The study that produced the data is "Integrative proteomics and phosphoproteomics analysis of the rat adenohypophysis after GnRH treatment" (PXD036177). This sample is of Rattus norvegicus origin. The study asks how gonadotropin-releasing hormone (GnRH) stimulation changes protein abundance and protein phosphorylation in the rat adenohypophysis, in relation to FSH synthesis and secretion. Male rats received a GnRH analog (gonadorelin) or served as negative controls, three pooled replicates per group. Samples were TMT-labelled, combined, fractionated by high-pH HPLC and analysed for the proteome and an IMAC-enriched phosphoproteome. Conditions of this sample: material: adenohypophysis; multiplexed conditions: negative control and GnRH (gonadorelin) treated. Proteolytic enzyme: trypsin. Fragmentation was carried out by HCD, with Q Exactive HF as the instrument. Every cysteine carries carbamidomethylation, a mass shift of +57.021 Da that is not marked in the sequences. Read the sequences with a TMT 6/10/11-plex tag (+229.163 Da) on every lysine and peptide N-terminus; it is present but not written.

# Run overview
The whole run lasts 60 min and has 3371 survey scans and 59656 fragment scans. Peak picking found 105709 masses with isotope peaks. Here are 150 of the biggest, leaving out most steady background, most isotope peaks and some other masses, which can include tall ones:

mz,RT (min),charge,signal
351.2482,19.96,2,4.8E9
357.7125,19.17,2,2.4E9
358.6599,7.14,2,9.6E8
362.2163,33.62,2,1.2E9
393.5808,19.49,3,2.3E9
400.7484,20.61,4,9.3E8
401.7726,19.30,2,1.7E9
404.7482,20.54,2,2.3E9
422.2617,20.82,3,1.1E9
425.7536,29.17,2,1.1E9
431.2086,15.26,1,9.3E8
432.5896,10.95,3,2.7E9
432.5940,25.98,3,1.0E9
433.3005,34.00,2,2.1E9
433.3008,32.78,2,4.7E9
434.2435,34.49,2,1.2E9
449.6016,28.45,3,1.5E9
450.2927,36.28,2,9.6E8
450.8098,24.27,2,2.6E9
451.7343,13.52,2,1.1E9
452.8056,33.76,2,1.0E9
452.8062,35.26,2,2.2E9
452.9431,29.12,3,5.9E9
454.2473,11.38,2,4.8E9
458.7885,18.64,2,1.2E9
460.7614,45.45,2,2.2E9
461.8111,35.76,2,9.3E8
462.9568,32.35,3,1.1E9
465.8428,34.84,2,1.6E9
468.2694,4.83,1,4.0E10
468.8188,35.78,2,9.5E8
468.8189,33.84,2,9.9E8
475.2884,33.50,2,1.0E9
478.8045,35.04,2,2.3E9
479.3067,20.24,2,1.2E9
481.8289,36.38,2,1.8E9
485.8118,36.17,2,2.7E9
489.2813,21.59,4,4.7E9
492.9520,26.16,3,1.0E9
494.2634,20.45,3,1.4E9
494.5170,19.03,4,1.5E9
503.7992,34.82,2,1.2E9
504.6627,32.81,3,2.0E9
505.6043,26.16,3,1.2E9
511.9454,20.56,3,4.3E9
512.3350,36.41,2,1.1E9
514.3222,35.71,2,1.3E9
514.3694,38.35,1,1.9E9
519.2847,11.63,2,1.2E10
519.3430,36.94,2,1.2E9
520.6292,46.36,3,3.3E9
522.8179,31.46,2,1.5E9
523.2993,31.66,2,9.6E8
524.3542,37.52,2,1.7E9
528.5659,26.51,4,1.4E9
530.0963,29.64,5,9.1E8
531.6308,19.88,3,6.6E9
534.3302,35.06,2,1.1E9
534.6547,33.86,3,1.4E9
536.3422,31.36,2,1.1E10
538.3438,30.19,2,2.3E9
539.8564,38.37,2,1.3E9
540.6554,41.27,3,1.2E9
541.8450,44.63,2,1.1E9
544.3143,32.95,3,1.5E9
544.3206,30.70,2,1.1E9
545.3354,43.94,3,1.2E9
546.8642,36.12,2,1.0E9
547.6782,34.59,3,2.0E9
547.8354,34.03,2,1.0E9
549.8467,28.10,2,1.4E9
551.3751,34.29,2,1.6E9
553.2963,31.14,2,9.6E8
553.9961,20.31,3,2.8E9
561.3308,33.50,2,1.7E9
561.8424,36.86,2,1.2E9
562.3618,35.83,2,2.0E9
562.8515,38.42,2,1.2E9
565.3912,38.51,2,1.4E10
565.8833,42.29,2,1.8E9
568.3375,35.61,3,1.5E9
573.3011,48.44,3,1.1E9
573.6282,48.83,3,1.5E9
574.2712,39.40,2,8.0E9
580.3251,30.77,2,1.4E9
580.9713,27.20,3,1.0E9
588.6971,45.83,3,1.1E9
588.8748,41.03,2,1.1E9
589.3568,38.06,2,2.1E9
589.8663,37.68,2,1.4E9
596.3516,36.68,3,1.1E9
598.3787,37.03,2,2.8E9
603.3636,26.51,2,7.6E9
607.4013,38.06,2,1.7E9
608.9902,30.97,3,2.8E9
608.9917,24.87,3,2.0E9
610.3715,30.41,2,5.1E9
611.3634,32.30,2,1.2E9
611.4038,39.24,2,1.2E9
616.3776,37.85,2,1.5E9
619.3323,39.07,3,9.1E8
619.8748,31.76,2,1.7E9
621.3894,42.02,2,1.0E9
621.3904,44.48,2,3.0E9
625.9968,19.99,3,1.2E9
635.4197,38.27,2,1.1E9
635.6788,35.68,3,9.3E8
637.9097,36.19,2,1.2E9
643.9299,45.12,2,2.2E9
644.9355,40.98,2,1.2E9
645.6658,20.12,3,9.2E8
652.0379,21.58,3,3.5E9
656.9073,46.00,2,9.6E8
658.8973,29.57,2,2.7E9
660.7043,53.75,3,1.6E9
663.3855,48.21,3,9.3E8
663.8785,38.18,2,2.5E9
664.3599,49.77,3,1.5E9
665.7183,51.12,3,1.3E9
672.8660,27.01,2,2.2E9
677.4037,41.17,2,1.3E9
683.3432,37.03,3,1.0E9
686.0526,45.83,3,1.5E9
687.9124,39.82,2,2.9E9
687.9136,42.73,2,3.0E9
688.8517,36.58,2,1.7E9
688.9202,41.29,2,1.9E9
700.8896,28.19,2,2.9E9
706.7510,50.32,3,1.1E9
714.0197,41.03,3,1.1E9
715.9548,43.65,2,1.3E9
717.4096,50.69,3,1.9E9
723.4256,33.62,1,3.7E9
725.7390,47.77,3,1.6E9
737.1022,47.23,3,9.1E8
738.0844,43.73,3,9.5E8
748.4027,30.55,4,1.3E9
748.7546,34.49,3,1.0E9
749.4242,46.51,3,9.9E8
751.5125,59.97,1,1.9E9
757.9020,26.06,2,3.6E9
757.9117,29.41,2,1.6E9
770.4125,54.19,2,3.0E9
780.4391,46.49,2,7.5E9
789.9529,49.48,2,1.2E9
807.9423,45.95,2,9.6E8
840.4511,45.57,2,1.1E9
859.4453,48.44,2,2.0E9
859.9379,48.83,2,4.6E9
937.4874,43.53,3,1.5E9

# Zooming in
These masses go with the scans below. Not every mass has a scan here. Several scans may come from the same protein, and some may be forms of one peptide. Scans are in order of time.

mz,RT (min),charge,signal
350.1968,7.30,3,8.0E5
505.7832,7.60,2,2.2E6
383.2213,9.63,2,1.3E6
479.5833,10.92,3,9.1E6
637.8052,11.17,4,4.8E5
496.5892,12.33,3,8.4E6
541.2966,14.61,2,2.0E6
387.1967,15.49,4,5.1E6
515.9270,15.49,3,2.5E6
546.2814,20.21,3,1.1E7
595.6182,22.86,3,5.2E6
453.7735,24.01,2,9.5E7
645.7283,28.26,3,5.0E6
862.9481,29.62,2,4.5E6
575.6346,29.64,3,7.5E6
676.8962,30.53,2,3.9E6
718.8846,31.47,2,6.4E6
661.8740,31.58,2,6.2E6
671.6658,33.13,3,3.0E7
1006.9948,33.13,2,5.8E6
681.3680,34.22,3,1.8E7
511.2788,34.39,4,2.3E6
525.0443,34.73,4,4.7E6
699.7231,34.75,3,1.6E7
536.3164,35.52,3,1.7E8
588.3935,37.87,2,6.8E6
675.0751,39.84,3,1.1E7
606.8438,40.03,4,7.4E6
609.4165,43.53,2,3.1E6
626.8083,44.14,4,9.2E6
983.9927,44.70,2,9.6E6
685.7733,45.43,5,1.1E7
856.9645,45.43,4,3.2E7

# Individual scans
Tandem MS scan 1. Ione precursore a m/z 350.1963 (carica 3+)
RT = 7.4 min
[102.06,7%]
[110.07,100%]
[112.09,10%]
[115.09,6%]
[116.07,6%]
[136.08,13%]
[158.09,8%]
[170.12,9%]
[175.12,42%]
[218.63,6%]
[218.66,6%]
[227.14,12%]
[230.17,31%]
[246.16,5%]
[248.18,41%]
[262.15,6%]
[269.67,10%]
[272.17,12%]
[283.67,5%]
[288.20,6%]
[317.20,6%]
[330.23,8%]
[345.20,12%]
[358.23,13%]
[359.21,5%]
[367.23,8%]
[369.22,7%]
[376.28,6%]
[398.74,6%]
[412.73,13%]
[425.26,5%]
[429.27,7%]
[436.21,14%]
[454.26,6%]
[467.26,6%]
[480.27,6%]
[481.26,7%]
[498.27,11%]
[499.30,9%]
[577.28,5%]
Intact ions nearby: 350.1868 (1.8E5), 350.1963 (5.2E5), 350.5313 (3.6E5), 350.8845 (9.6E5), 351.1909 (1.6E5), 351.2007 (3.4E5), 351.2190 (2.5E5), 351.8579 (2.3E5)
Candidate: HSPPEPR (prob. 99%)
Peak annotations:
102.06 Imm-E
110.07 Imm-H
112.09 Imm-R-NH3
158.09 y1-NH3
175.12 y1
218.63 b2-H2O^2+
230.17 tag ion
272.17 y2
367.23 b1
454.26 b2
498.27 y4

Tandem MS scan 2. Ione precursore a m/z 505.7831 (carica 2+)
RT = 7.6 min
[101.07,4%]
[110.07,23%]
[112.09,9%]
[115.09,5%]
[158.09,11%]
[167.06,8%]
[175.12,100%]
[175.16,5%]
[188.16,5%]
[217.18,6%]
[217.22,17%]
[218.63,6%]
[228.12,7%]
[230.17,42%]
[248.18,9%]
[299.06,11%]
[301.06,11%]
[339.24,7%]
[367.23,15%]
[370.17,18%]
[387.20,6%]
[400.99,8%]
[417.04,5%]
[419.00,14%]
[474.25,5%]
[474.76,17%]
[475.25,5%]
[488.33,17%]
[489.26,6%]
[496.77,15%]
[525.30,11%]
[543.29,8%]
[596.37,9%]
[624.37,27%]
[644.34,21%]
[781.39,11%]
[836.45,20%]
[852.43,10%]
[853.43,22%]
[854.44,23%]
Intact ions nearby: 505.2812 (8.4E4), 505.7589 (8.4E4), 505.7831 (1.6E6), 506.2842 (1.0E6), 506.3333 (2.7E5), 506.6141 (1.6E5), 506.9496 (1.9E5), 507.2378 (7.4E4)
Candidate: HTGVPDR (prob. 98%)
Peak annotations:
110.07 Imm-H
112.09 Imm-R-NH3
158.09 y1-NH3
175.12 y1
230.17 tag ion
339.24 a1
367.23 b1
370.17 y3-NH3
387.20 y3
525.30 b3
543.29 y5
596.37 a4
624.37 b4
644.34 y6
836.45 b6

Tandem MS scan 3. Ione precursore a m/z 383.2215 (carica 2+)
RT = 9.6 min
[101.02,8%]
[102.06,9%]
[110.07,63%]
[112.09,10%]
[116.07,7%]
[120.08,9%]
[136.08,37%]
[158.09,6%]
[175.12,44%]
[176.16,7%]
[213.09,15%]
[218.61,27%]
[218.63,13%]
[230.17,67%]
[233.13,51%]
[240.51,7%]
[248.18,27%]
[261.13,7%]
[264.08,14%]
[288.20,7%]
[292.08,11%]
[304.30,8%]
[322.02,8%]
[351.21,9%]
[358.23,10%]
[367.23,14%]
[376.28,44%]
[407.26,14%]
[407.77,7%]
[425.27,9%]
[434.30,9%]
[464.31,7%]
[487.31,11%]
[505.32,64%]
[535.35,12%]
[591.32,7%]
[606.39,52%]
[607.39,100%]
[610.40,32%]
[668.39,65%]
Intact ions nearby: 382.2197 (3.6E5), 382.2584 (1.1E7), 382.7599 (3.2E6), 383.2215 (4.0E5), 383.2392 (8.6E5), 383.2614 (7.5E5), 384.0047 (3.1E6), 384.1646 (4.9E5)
Candidate: unidentified

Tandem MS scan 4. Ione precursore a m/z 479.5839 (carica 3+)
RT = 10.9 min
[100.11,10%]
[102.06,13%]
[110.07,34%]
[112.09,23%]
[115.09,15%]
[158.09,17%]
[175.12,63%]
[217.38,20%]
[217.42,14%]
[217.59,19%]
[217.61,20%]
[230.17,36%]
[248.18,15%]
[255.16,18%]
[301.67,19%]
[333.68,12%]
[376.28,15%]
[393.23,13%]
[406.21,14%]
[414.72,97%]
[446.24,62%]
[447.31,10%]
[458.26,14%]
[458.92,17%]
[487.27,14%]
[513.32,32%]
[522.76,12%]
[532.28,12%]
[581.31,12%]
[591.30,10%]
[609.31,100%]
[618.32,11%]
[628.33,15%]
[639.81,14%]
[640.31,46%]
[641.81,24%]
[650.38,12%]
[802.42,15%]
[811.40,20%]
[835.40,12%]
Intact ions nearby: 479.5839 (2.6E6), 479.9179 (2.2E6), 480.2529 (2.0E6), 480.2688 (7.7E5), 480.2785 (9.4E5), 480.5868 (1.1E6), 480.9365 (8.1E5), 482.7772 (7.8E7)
Candidate: YSEPERPSSR (prob. 99%)
Peak annotations:
102.06 Imm-E
112.09 Imm-R-NH3
158.09 y1-NH3
175.12 y1
230.17 tag ion
301.67 y5^2+
393.23 b1
406.21 y7-NH3^2+
414.72 y7^2+
446.24 y4
522.76 y9^2+
581.31 a3
591.30 b3-H2O
609.31 b3
811.40 y7-NH3
835.40 b5

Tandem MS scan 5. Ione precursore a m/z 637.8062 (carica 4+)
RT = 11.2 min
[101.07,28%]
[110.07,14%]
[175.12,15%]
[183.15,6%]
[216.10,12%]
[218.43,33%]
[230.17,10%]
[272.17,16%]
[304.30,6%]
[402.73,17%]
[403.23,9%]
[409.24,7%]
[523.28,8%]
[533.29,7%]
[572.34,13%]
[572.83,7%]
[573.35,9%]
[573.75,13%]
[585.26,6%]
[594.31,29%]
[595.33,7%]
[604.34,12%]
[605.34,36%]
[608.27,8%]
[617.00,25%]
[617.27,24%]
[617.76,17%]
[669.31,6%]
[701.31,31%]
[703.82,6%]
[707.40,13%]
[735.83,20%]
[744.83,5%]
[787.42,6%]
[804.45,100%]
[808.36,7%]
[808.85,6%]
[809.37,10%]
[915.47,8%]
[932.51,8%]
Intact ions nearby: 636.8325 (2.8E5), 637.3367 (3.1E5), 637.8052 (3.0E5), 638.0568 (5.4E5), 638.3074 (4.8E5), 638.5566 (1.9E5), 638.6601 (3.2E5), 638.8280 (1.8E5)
Candidate: M[+15.9949]CSPSHSNSPASQQPLANHPR (prob. 99%)
Peak annotations:
101.07 Imm-Q
110.07 Imm-H
175.12 y1
216.10 int SQ
230.17 tag ion
272.17 y2
402.73 y7^2+
409.24 y3
523.28 y4
533.29 int PLANH
573.75 b8^2+
594.31 y5
608.27 b9-H2O^2+
617.27 b9^2+
701.31 b11^2+
707.40 y6
735.83 b12-H2O^2+
744.83 b12^2+
787.42 y7-NH3
804.45 y7
808.36 b5
808.85 b13^2+
915.47 y8-NH3
932.51 y8

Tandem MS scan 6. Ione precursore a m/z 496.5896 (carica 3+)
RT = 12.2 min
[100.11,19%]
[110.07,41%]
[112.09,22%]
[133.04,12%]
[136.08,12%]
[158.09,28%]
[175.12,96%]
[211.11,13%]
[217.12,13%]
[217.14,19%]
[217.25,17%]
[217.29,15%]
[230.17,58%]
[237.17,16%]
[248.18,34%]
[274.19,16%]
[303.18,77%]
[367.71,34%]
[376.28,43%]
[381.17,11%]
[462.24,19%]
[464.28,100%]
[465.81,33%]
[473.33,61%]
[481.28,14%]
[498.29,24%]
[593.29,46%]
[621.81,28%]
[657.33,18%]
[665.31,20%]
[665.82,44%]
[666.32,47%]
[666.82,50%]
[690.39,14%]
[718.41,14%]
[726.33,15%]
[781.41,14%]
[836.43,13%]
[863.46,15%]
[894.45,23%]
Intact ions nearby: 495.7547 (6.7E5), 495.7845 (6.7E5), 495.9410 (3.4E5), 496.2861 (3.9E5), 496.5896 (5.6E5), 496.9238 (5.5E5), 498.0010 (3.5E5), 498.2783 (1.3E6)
Candidate: KCCYDGAR (prob. 35%)
Peak annotations:
112.09 Imm-R-NH3
133.04 Imm-C(cam)
136.08 Imm-Y
158.09 y1-NH3
175.12 y1
230.17 tag ion
303.18 y3
593.29 b5^2+
621.81 b6^2+
657.33 b7^2+

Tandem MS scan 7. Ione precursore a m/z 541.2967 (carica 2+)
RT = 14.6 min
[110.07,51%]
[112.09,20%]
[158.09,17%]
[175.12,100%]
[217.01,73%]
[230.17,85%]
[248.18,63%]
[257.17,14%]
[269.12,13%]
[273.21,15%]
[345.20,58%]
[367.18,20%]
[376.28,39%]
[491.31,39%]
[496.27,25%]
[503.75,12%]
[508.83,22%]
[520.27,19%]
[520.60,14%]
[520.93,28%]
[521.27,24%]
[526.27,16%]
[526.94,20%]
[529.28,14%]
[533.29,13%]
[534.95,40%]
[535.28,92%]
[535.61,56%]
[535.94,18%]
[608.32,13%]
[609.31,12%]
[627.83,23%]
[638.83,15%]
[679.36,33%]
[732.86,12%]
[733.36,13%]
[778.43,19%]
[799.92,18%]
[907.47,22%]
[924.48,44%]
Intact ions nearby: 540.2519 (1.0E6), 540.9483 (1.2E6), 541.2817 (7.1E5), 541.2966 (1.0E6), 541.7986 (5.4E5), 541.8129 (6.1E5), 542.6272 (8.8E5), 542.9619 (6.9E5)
Candidate: SYQAVER (prob. 55%)
Peak annotations:
112.09 Imm-R-NH3
158.09 y1-NH3
175.12 y1
230.17 tag ion
608.32 b3
679.36 b4
778.43 b5
907.47 b6

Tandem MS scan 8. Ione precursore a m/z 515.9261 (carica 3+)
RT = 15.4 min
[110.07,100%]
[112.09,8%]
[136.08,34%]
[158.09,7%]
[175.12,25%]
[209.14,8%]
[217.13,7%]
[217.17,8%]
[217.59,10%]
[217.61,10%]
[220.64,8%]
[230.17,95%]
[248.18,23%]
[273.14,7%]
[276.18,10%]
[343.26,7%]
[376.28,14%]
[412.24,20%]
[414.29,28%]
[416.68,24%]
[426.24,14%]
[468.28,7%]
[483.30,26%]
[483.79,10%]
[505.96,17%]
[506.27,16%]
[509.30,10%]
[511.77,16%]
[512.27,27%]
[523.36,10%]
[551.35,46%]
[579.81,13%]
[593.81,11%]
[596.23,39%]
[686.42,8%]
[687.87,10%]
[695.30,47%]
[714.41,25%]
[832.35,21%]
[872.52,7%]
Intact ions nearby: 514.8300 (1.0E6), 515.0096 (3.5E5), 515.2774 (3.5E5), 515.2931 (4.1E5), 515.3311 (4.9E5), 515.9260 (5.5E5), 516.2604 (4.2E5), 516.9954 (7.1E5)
Candidate: LAHYHVCCTR (prob. 99%)
Peak annotations:
110.07 Imm-H
112.09 Imm-R-NH3
136.08 Imm-Y
158.09 y1-NH3
175.12 y1
230.17 tag ion
276.18 b3^2+
343.26 b1
414.29 b2
416.68 y6^2+
426.24 b5^2+
523.36 a3
551.35 b3
596.23 y4
686.42 a4
695.30 y5
714.41 b4
832.35 y6

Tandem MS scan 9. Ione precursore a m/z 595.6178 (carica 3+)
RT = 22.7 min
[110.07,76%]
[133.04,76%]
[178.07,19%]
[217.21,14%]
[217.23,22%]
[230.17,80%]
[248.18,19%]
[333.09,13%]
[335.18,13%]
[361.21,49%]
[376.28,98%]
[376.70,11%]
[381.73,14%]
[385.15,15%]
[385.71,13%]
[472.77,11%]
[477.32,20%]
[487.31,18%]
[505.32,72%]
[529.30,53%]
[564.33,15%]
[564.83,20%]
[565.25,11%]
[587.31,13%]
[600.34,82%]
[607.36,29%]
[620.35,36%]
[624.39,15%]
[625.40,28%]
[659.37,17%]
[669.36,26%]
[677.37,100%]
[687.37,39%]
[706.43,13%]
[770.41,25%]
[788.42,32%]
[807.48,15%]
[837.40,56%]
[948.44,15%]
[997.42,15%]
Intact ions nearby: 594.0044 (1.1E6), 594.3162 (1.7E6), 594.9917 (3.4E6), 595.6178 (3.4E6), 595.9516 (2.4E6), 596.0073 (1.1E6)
Candidate: MPAASTCCGDEK (prob. 99%)
Peak annotations:
133.04 Imm-C(cam)
230.17 tag ion
333.09 int CGD
361.21 b1
376.28 y1
487.31 y2-H2O
505.32 y2
529.30 b3
600.34 b4
620.35 y3
669.36 b5-H2O
677.37 y4
687.37 b5
770.41 b6-H2O
788.42 b6
837.40 y5
948.44 b7
997.42 y6

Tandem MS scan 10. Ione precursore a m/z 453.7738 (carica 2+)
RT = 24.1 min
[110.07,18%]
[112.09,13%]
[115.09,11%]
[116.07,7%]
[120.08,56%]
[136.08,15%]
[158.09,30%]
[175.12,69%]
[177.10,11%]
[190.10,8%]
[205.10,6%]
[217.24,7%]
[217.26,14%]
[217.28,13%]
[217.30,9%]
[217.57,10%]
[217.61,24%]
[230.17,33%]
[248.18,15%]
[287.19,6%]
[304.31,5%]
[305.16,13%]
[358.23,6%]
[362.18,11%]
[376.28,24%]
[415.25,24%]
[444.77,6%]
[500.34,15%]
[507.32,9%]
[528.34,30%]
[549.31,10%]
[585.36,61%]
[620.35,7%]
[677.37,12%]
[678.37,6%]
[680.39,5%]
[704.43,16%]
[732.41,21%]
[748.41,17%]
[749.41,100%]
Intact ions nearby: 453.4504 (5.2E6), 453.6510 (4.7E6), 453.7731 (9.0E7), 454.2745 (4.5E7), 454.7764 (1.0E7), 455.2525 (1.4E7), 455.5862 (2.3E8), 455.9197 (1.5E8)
Candidate: GAGIGFR (prob. 50%) / GAGLGFR (prob. 50%)
The I/L forms fit the peaks equally well.
Peak annotations (best match):
112.09 Imm-R-NH3
120.08 Imm-F
158.09 y1-NH3
175.12 y1
177.10 int GF-CO
205.10 int GF
230.17 tag ion
287.19 b1
305.16 y2-NH3
358.23 b2
362.18 y3-NH3
415.25 b3
444.77 precursor-H2O^2+
500.34 a4
528.34 b4
549.31 y5
585.36 b5
620.35 y6
704.43 a6
732.41 b6

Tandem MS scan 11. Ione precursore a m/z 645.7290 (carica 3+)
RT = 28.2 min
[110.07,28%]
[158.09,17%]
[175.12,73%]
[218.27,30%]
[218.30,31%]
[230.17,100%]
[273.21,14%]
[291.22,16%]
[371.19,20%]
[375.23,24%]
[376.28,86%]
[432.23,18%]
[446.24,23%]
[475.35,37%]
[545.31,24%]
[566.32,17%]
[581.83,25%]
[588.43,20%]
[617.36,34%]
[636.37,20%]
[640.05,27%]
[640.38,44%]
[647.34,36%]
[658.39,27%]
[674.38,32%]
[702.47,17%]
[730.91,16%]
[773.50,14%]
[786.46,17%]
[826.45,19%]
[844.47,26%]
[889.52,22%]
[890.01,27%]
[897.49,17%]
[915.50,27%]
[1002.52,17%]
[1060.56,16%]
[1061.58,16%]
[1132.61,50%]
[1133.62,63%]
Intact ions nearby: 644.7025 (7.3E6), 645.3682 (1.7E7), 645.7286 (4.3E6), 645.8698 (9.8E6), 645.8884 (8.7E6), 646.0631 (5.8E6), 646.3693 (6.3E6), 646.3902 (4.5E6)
Candidate: KISCTNANLVK (prob. 99%)
Peak annotations:
230.17 tag ion
376.28 y1
475.35 y2
581.83 b6^2+
588.43 y3
617.36 b7^2+
640.05 precursor-NH3^3+
640.38 precursor-NH3^3+ 13C
674.38 b8^2+
702.47 y4
730.91 b9^2+
773.50 y5

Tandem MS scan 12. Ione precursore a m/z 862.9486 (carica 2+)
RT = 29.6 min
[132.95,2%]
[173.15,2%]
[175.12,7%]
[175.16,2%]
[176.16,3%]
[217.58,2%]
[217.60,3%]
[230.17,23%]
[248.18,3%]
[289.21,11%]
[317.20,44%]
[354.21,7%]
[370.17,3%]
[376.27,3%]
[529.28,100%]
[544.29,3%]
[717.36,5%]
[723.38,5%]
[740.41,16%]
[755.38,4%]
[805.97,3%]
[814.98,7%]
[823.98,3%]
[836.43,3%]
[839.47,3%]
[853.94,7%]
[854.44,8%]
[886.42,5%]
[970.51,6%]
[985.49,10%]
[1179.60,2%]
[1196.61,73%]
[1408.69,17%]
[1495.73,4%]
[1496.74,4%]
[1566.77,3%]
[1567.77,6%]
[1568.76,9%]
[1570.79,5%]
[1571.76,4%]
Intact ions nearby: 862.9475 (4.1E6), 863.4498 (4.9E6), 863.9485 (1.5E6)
Candidate: SPDPEMVPQGSPVR (prob. 90%)
Peak annotations:
175.12 y1
230.17 tag ion
289.21 a1
317.20 b1
354.21 y3-NH3
370.17 int PQGS
529.28 b3
723.38 y7-NH3
740.41 y7
755.38 b5
839.47 y8
853.94 precursor-H2O^2+
854.44 precursor-H2O^2+ 13C
886.42 b6
970.51 y9
985.49 b7
1196.61 y11
1408.69 y13

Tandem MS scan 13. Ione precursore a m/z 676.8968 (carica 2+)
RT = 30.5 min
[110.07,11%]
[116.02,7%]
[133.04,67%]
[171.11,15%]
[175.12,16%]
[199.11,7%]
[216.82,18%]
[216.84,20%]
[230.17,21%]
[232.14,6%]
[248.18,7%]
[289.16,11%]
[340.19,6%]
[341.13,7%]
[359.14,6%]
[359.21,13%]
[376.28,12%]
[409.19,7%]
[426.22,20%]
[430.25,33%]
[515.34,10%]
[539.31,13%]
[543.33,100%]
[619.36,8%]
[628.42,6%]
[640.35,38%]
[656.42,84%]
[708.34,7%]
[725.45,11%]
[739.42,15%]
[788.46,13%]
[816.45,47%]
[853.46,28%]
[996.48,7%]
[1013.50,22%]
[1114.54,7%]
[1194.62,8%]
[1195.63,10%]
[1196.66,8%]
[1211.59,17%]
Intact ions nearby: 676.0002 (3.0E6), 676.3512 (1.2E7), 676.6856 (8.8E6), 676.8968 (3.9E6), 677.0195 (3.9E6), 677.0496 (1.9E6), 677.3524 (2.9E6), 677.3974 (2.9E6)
Candidate: EAYDVVAK (prob. 55%)
Peak annotations:
230.17 tag ion
359.21 b1
376.28 y1
430.25 b2
628.42 y4-NH3
708.34 b4
Likely interfering peptide: EALICPTCNVTIHNR, 3+, precursor 676.35. Ions: y1 175.12, y2 289.16, y3 426.22, y4 539.31, b3 543.33, y5 640.35, b4 656.42, y6 739.42, b5 816.45, y7 853.46, y8 1013.50, y9 1114.54, y10 1211.59

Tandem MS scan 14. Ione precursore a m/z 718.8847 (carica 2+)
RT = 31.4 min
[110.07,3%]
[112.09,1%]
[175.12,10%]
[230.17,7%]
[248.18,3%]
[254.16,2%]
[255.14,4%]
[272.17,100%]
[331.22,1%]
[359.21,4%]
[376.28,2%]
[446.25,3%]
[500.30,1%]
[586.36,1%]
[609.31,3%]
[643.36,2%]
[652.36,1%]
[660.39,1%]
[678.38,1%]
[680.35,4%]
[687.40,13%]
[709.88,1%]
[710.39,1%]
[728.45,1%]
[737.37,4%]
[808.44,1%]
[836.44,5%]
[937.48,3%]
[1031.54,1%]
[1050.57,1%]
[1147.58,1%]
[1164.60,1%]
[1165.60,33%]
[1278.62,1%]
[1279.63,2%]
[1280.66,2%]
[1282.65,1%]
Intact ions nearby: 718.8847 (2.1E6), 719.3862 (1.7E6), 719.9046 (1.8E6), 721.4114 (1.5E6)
Candidate: ESYAGVTLDPR (prob. 99%)
Peak annotations:
112.09 Imm-R-NH3
175.12 y1
230.17 tag ion
254.16 y2-H2O
255.14 y2-NH3
272.17 y2
331.22 a1
359.21 b1
446.25 b2
609.31 b3
652.36 a4
680.35 b4
709.88 precursor-H2O^2+
737.37 b5
808.44 a6
836.44 b6
937.48 b7
1050.57 b8
1147.58 b9-H2O
1165.60 b9

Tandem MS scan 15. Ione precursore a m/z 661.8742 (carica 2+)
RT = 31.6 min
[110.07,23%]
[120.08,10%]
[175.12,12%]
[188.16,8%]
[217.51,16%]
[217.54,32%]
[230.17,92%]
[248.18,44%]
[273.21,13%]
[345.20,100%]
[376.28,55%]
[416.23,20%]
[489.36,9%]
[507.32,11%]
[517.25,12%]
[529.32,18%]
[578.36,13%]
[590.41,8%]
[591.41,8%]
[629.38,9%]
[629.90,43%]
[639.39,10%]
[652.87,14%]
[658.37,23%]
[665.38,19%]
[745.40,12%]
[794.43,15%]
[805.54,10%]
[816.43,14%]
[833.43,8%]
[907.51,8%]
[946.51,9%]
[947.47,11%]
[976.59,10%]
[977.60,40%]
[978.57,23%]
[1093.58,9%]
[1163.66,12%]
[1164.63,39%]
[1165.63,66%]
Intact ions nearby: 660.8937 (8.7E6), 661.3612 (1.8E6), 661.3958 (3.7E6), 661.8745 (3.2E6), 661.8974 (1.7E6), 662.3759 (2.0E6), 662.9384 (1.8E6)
Candidate: DALESAMK (prob. 99%)
Peak annotations:
230.17 tag ion
345.20 b1
376.28 y1
416.23 b2
507.32 y2
529.32 b3
578.36 y3
652.87 precursor-H2O^2+
658.37 b4
665.38 y4
745.40 b5
794.43 y5
816.43 b6
907.51 y6
947.47 b7
978.57 y7

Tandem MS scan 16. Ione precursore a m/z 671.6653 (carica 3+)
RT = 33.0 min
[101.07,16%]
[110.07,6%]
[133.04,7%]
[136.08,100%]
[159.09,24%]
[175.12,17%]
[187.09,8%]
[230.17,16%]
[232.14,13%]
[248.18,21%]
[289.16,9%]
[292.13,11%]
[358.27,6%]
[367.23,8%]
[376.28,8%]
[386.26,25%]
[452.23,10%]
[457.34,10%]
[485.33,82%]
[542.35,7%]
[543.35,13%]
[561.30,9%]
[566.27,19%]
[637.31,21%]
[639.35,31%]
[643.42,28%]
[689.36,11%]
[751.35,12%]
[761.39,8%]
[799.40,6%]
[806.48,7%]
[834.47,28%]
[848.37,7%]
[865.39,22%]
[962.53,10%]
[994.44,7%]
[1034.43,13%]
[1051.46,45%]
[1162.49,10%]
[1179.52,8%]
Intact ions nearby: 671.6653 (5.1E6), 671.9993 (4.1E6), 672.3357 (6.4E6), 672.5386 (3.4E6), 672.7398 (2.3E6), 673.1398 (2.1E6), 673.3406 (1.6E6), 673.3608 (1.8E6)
Candidate: GVVWYQGENNANYNR (prob. 99%)
Peak annotations:
101.07 Imm-Q
136.08 Imm-Y
159.09 Imm-W
175.12 y1
230.17 tag ion
289.16 y2
292.13 int YQ
358.27 a2
386.26 b2
452.23 y3
457.34 a3
485.33 b3
566.27 y4
637.31 y5
751.35 y6
806.48 a5
834.47 b5
848.37 y7-NH3
865.39 y7
962.53 b6
994.44 y8
1034.43 y9-NH3
1051.46 y9
1162.49 y10-NH3
1179.52 y10

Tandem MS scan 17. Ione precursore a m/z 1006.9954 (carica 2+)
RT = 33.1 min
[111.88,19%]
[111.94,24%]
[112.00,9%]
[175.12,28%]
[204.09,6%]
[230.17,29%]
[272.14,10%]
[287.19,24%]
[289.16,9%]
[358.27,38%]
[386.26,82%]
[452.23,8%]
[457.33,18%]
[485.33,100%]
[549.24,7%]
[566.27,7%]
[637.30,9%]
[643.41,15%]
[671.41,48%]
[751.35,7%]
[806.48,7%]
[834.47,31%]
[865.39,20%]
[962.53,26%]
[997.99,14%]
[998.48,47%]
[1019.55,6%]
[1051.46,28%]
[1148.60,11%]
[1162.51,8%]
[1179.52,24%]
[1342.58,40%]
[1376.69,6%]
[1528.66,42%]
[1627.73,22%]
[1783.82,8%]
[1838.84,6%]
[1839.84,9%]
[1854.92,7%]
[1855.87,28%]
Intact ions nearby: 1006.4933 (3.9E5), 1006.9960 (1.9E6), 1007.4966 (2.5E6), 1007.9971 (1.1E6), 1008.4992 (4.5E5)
Same neutral mass as scan 16, in a different charge state and at about the same time. Recurring here: scan 16's y2, y3, y4, y5, y6, y7, y9 and y10.
Candidate: GVVWYQGENNANYNR (prob. 99%)
Peak annotations:
175.12 y1
230.17 tag ion
272.14 y2-NH3
287.19 b1
289.16 y2
358.27 a2
386.26 b2
452.23 y3
457.33 a3
485.33 b3
549.24 y4-NH3
566.27 y4
637.30 y5
643.41 a4
671.41 b4
751.35 y6
806.48 a5
834.47 b5
865.39 y7
962.53 b6
997.99 precursor-H2O^2+
998.48 precursor-NH3^2+
1019.55 b7
1051.46 y9
1148.60 b8
1179.52 y10
1342.58 y11
1376.69 b10
1528.66 y12
1627.73 y13

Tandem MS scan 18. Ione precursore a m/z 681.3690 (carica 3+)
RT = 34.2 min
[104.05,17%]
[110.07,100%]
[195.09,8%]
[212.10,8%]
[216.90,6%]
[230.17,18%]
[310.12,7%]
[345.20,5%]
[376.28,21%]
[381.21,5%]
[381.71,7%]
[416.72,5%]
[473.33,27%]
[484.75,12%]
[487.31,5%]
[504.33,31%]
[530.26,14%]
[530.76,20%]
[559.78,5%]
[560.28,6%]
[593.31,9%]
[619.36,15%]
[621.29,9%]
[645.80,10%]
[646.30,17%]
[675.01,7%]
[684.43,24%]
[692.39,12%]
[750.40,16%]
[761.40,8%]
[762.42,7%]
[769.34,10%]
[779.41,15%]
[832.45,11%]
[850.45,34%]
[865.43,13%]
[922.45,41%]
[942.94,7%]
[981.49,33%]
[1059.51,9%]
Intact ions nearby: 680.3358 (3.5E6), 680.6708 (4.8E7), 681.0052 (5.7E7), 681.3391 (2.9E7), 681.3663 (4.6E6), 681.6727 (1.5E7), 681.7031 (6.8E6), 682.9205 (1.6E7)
Candidate: WHQTADFGSVPNPK (prob. 90%)
Peak annotations:
110.07 Imm-H
230.17 tag ion
376.28 y1
473.33 y2
484.75 b6^2+
621.29 b9-H2O^2+
684.43 y4

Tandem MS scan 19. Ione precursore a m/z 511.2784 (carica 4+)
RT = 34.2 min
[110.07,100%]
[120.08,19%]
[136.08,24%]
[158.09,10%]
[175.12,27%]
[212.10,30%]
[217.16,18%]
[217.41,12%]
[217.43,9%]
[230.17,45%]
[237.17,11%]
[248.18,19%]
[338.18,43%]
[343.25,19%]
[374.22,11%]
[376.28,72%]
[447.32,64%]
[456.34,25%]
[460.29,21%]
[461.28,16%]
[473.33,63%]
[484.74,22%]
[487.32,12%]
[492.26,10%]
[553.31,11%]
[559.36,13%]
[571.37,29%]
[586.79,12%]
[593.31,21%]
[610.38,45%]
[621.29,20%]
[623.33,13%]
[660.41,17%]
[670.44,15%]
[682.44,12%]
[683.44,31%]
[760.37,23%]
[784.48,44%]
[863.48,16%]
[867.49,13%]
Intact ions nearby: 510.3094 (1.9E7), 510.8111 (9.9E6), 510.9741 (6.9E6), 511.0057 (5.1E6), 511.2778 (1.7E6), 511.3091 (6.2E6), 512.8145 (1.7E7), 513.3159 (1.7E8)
The same neutral mass as scan 18, at another charge and at about the same time. The peaks in common include scan 18's b6^2+, y1 and y2.
Candidate: WHQTADFGSVPNPK (prob. 90%)
Peak annotations:
110.07 Imm-H
120.08 Imm-F
230.17 tag ion
237.17 y2^2+
376.28 y1
473.33 y2
484.74 b6^2+
553.31 b2
586.79 b8^2+
621.29 b9-H2O^2+
Likely interfering peptide: LIDVNHYAK, 3+, precursor 510.97. Ions: y2 447.32, b2 456.34, b3 571.37, y3 610.38, b4 670.44, b5 784.48

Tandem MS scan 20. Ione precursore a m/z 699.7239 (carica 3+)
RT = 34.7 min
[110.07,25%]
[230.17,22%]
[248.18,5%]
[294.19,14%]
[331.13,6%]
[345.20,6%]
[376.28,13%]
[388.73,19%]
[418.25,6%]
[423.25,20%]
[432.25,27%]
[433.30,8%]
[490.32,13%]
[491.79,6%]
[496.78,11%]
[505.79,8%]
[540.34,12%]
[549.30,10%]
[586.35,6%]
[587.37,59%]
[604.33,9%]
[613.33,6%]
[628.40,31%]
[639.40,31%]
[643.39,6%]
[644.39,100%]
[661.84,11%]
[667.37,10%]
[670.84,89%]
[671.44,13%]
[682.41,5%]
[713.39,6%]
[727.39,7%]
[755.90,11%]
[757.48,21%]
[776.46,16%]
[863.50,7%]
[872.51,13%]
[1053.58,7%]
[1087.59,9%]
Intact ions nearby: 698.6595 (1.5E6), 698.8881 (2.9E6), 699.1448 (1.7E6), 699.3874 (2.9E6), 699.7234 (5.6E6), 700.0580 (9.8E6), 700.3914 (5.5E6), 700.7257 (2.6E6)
Candidate: PGGVVHSFSQDIGPGGK (prob. 99%)
Peak annotations:
110.07 Imm-H
230.17 tag ion
294.19 y4^2+
331.13 int SQD
376.28 y1
388.73 b6^2+
423.25 b7-H2O^2+
432.25 b7^2+
490.32 y3
496.78 b8-H2O^2+
505.79 b8^2+
549.30 b9^2+
587.37 y4
604.33 b10-H2O^2+
613.33 b10^2+
639.40 b5
644.39 y5
661.84 b11-H2O^2+
670.84 b11^2+
727.39 b12^2+
755.90 b13^2+
757.48 y6
776.46 b6
863.50 b7
872.51 y7
1087.59 y9

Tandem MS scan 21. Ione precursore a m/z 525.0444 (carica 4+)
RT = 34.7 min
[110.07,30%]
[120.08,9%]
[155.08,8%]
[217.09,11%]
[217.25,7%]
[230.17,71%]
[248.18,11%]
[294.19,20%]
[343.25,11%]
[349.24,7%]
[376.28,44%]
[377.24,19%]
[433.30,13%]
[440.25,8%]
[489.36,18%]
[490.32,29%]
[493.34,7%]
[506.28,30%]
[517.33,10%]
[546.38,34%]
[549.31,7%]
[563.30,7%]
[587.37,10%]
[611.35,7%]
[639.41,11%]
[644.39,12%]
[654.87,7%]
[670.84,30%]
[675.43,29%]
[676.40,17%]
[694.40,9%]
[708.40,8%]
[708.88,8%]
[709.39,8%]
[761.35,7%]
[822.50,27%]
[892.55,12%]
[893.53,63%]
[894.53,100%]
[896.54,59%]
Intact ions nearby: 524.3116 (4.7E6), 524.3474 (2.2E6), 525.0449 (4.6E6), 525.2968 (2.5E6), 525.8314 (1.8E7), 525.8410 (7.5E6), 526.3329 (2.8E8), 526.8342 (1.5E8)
The same neutral mass as scan 20, in a different charge state and at about the same time. Recurring here: scan 20's b5, b9^2+, b11^2+, y1, y3, y4, y4^2+ and y5.
Candidate: PGGVVHSFSQDIGPGGK (prob. 99%)
Peak annotations:
110.07 Imm-H
120.08 Imm-F
230.17 tag ion
294.19 y4^2+
376.28 y1
433.30 y2
490.32 y3
549.31 b9^2+
587.37 y4
639.41 b5
644.39 y5
670.84 b11^2+

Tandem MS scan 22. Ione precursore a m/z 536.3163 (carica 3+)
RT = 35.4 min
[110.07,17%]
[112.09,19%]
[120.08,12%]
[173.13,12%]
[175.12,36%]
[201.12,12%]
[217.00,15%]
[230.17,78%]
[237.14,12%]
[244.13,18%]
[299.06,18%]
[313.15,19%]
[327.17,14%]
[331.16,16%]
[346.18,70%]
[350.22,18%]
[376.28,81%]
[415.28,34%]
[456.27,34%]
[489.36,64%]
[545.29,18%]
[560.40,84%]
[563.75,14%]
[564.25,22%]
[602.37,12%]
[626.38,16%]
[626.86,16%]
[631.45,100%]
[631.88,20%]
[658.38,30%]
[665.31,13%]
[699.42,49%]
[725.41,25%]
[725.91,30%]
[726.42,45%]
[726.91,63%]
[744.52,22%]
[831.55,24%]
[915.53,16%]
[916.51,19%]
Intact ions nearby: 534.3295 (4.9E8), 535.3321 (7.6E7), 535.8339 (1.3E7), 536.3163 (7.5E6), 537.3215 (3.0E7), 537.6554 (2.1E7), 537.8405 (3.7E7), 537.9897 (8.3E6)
Candidate: not identified

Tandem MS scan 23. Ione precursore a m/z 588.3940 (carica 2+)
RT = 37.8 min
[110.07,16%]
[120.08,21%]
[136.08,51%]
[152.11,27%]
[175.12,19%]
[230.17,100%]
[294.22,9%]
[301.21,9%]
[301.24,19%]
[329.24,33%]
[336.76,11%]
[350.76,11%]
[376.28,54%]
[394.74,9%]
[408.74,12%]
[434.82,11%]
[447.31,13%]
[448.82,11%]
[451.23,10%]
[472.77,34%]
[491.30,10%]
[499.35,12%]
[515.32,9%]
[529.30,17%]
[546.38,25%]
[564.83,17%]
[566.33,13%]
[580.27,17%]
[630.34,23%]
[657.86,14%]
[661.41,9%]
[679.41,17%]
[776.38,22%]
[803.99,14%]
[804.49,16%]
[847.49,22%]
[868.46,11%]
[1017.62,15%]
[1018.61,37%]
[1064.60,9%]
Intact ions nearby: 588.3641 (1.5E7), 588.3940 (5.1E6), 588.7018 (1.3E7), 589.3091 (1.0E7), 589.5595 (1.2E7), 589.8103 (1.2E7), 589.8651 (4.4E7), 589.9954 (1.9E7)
Candidate: SIVSALK (prob. 45%) / SLVSALK (prob. 10%)
The I/L forms fit the peaks equally well.
Peak annotations (best match):
230.17 tag ion
376.28 y1

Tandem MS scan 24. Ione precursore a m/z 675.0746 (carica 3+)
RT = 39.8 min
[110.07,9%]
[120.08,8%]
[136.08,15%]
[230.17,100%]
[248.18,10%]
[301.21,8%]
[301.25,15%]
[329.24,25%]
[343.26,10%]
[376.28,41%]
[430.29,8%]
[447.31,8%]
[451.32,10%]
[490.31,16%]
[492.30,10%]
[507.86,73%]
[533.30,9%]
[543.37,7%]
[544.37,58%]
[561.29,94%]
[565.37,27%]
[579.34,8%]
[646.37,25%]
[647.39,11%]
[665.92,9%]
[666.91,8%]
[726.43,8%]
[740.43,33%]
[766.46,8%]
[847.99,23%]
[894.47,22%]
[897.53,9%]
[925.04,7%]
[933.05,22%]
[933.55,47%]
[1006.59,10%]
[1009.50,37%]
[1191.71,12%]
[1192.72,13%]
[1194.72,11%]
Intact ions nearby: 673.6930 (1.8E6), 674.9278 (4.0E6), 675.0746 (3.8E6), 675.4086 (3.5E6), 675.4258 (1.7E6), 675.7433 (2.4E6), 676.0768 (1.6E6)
Candidate: VYSLSDDLKPAK (prob. 99%)
Peak annotations:
136.08 Imm-Y
230.17 tag ion
301.25 a1
329.24 b1
376.28 y1
430.29 y2-NH3
447.31 y2
451.32 y4^2+
492.30 b2
507.86 y5^2+
544.37 y3
565.37 y6^2+
579.34 b3
740.43 b9^2+
766.46 y10^2+
847.99 y11^2+
894.47 b6
1009.50 b7

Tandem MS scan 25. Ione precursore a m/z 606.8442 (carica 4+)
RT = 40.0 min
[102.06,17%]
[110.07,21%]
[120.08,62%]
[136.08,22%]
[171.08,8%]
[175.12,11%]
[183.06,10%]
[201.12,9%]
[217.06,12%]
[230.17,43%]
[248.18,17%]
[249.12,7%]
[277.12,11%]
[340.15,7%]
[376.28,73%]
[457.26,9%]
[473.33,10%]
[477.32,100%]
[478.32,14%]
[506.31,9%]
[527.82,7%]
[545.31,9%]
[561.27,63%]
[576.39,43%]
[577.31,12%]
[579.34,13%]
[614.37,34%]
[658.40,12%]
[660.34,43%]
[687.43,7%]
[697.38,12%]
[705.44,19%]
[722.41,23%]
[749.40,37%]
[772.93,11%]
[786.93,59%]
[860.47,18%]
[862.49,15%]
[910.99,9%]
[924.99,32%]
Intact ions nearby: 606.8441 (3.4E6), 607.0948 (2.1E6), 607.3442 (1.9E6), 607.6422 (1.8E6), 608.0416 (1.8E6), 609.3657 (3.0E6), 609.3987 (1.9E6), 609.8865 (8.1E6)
Candidate: ESDVPLKSEEFEVTK (prob. 99%)
Peak annotations:
102.06 Imm-E
120.08 Imm-F
201.12 int VT
230.17 tag ion
249.12 int EF-CO
277.12 int EF
376.28 y1
477.32 y2
561.27 b3
576.39 y3
614.37 b7^2+
660.34 b4
687.43 y4-H2O
705.44 y4
722.41 b9^2+
786.93 b10^2+
860.47 b11^2+
924.99 b12^2+

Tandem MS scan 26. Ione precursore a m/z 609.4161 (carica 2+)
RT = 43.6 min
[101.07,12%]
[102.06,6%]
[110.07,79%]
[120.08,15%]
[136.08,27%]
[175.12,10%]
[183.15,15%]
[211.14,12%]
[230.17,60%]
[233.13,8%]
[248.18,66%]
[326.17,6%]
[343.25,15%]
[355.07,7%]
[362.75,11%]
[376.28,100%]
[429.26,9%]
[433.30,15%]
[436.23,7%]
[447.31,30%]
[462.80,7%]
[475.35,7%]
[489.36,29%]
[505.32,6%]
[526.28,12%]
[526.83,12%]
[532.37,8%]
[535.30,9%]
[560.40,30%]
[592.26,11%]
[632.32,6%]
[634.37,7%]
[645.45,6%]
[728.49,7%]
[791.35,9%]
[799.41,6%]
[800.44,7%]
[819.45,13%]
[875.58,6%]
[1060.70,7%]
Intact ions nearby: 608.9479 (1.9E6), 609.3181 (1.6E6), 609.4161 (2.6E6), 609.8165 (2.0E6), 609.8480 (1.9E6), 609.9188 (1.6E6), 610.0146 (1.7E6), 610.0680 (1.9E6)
Candidate: IITVSVK (prob. 30%) / ISLTVVK (prob. 20%) / IISSVLK (prob. 5%)
The fragments do not clearly separate these candidates.
Peak annotations (best match):
230.17 tag ion
343.25 b1
376.28 y1
475.35 y2
875.58 y6

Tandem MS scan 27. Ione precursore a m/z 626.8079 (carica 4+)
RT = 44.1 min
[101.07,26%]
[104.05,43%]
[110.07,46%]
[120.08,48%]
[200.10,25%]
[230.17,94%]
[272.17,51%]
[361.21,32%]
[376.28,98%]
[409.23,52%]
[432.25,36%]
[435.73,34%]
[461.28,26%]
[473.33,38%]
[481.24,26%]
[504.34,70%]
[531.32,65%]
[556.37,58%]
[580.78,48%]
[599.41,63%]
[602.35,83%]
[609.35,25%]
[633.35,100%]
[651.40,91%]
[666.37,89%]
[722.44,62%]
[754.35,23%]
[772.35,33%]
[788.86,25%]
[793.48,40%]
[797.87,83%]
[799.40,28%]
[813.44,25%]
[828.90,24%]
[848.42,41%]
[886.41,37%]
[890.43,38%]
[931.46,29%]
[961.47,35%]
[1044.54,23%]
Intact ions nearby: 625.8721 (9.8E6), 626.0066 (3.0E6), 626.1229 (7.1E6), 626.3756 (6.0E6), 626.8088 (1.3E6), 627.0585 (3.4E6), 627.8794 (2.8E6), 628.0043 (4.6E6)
Candidate: MAVAMDLCDRDSPFGSIHPR (prob. 99%)
Peak annotations:
104.05 Imm-M
110.07 Imm-H
120.08 Imm-F
230.17 tag ion
272.17 y2
361.21 b1
409.23 y3
432.25 b2
531.32 b3
602.35 b4
609.35 y5
666.37 y6
754.35 b11^2+
772.35 y13^2+
788.86 b12-H2O^2+
797.87 b12^2+
813.44 y7
828.90 y14^2+
848.42 b6
886.41 y15^2+

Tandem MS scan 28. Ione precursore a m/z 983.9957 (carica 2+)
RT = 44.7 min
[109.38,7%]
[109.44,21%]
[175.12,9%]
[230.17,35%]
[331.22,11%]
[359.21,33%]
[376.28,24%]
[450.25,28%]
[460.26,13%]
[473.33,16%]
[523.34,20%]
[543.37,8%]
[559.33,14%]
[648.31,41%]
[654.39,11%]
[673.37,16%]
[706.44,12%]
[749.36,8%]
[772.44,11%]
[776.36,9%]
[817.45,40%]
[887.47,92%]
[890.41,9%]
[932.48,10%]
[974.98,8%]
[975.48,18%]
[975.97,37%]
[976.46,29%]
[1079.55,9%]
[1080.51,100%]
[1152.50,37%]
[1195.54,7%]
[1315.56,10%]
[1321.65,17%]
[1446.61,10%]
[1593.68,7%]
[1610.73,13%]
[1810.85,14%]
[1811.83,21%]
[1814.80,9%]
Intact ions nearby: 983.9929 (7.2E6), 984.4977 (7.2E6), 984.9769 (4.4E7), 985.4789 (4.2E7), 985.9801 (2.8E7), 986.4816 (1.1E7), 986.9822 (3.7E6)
Candidate: ETVNVDPFSPSDQFR (prob. 99%)
Peak annotations:
175.12 y1
230.17 tag ion
331.22 a1
359.21 b1
450.25 y3
460.26 b2
559.33 b3
673.37 b4
749.36 y6
772.44 b5
887.47 b6
974.98 precursor-H2O^2+
975.48 precursor-NH3^2+
1080.51 y9
1195.54 y10

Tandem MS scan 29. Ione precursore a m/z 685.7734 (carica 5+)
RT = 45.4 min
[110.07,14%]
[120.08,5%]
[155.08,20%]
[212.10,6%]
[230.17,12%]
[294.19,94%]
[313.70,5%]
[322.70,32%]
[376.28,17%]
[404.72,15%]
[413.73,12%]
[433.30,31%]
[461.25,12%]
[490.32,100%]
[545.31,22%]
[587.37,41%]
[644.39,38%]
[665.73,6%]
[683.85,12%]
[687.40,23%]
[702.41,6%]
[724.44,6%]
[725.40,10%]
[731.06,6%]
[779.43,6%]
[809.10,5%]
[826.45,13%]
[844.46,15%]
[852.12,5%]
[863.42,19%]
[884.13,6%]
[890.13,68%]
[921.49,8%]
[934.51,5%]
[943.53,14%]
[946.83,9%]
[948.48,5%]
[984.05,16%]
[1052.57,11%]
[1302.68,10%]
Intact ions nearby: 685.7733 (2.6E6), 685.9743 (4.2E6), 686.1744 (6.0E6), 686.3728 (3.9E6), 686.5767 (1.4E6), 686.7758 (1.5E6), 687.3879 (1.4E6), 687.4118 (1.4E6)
Against scan 20, the neutral mass is about 1327.68 Da heavier. Shared peaks include that scan's y1, y3, y4, y4^2+ and y5. Moved by the same mass, divided by the ion's charge: scan 20's b6^2+ to 1052.57 (b18^2+ here).
Candidate: VSEPTTVPFDVRPGGVVHSFSQDIGPGGK (prob. 99%)
Peak annotations:
110.07 Imm-H
120.08 Imm-F
155.08 int PG
212.10 int PGG
230.17 tag ion
294.19 y4^2+
322.70 y5^2+
376.28 y1
433.30 y2
490.32 y3
545.31 b3
587.37 y4
644.39 y5
725.40 b5-H2O
731.06 b19^3+
779.43 b12^2+
809.10 b21^3+
826.45 b6-H2O
844.46 b6
890.13 b23^3+
934.51 b16^2+
943.53 b7
946.83 b25^3+
984.05 b17^2+
1052.57 b18^2+
1302.68 b10

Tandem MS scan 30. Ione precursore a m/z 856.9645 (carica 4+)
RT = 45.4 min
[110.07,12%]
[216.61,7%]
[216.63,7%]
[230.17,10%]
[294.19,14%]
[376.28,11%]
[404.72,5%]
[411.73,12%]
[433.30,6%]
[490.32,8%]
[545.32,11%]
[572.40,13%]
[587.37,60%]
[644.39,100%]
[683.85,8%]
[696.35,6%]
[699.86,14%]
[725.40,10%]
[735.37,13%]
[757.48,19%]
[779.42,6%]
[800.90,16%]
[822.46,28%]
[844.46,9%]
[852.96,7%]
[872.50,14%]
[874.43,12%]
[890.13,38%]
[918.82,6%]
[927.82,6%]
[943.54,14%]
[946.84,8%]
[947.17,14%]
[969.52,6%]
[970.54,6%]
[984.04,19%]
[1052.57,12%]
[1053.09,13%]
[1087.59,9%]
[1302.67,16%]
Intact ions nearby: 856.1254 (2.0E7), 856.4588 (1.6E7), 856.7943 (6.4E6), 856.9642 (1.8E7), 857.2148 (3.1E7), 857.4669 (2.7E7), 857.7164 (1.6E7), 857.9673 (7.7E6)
The same neutral mass as scan 29, in a different charge state and at about the same time. The peaks in common include scan 29's b18^2+, b23^3+, y1, y2, y3, y4, y4^2+ and y5.
Candidate: VSEPTTVPFDVRPGGVVHSFSQDIGPGGK (prob. 99%)
Peak annotations:
110.07 Imm-H
230.17 tag ion
294.19 y4^2+
376.28 y1
433.30 y2
490.32 y3
545.32 b3
587.37 y4
644.39 y5
725.40 b5-H2O
757.48 y6
779.42 b12^2+
844.46 b6
872.50 y7
890.13 b23^3+
927.82 b24^3+
943.54 b7
984.04 b17^2+
1052.57 b18^2+
1087.59 y9
1302.67 b10

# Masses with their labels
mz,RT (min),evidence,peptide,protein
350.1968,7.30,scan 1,HSPPEPR,Sec16a
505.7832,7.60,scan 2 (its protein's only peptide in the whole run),HTGVPDR,Ig-like domain-containing protein (A0ABK0LY31) (rests on one peptide)
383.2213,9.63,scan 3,unknown,-
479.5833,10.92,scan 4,YSEPERPSSR,Sec16a
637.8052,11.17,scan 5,M[+15.9949]CSPSHSNSPASQQPLANHPR,Sec16a
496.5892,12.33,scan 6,KCCYDGAR (only a guess),"C5, if the peptide is right"
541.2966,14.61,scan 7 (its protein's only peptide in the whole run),SYQAVER (uncertain),"Bahd1, if the peptide is right (rests on one peptide)"
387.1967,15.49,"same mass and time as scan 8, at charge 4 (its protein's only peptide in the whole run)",LAHYHVCCTR,Gne (rests on one peptide)
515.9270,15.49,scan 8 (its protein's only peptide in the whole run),LAHYHVCCTR,Gne (rests on one peptide)
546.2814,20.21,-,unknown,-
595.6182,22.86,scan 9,MPAASTCCGDEK,Sec16a
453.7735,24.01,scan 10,GAGIGFR (I or L uncertain),Siae (or a close relative)
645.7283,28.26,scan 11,KISCTNANLVK,C5
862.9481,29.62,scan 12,SPDPEMVPQGSPVR,Sec16a
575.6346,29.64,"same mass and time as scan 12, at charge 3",SPDPEMVPQGSPVR,Sec16a
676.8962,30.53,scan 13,EAYDVVAK (uncertain),"Zc3h7a, if the peptide is right"
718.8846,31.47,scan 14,ESYAGVTLDPR,C5
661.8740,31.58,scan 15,DALESAMK,Sec16a
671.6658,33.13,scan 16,GVVWYQGENNANYNR,Siae
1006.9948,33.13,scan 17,GVVWYQGENNANYNR,Siae
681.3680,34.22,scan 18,WHQTADFGSVPNPK,Siae
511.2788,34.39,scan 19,WHQTADFGSVPNPK,Siae
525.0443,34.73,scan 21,PGGVVHSFSQDIGPGGK,Mydgf
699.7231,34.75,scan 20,PGGVVHSFSQDIGPGGK,Mydgf
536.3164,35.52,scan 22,unknown,-
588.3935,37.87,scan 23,SIVSALK (only a guess),"C5 (or a close relative), if the peptide is right"
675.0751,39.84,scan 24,VYSLSDDLKPAK,C5
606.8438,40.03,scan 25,ESDVPLKSEEFEVTK,Mydgf
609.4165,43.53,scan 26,IITVSVK (only a guess),-
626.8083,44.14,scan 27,MAVAMDLCDRDSPFGSIHPR,Siae
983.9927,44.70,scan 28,ETVNVDPFSPSDQFR,Sec16a
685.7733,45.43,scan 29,VSEPTTVPFDVRPGGVVHSFSQDIGPGGK,Mydgf
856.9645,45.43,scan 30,VSEPTTVPFDVRPGGVVHSFSQDIGPGGK,Mydgf

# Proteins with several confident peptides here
- Scans 1, 4, 5, 9, 12, 15 and 28: 7 peptides of Protein transport protein sec16 (Sec16a, A0A8I5ZTA3). These scans cover residues 481-495, 1015-1035, 1219-1228, 1635-1642, 1689-1700 and 2031-2051 of its 2366 residues.
- Scans 10, 16, 17, 18, 19 and 27: 4 peptides of Sialate O-acetylesterase (Siae, P82450). These scans cover residues 21-27, 299-313, 368-381 and 387-406 of its 542 residues. 1 of the peptides could also come from a close relative.
- Scans 11, 14 and 24: 3 peptides of Complement C5 (C5, P08650). These scans cover residues 145-156, 941-951 and 1607-1617 of its 1681 residues. Scans 6 and 23 may belong here too.
- Scans 20, 21, 25, 29 and 30: 3 peptides of Myeloid-derived growth factor (Mydgf, A0A8I5ZTQ0). These scans cover residues 25-53 and 124-138 of its 166 residues.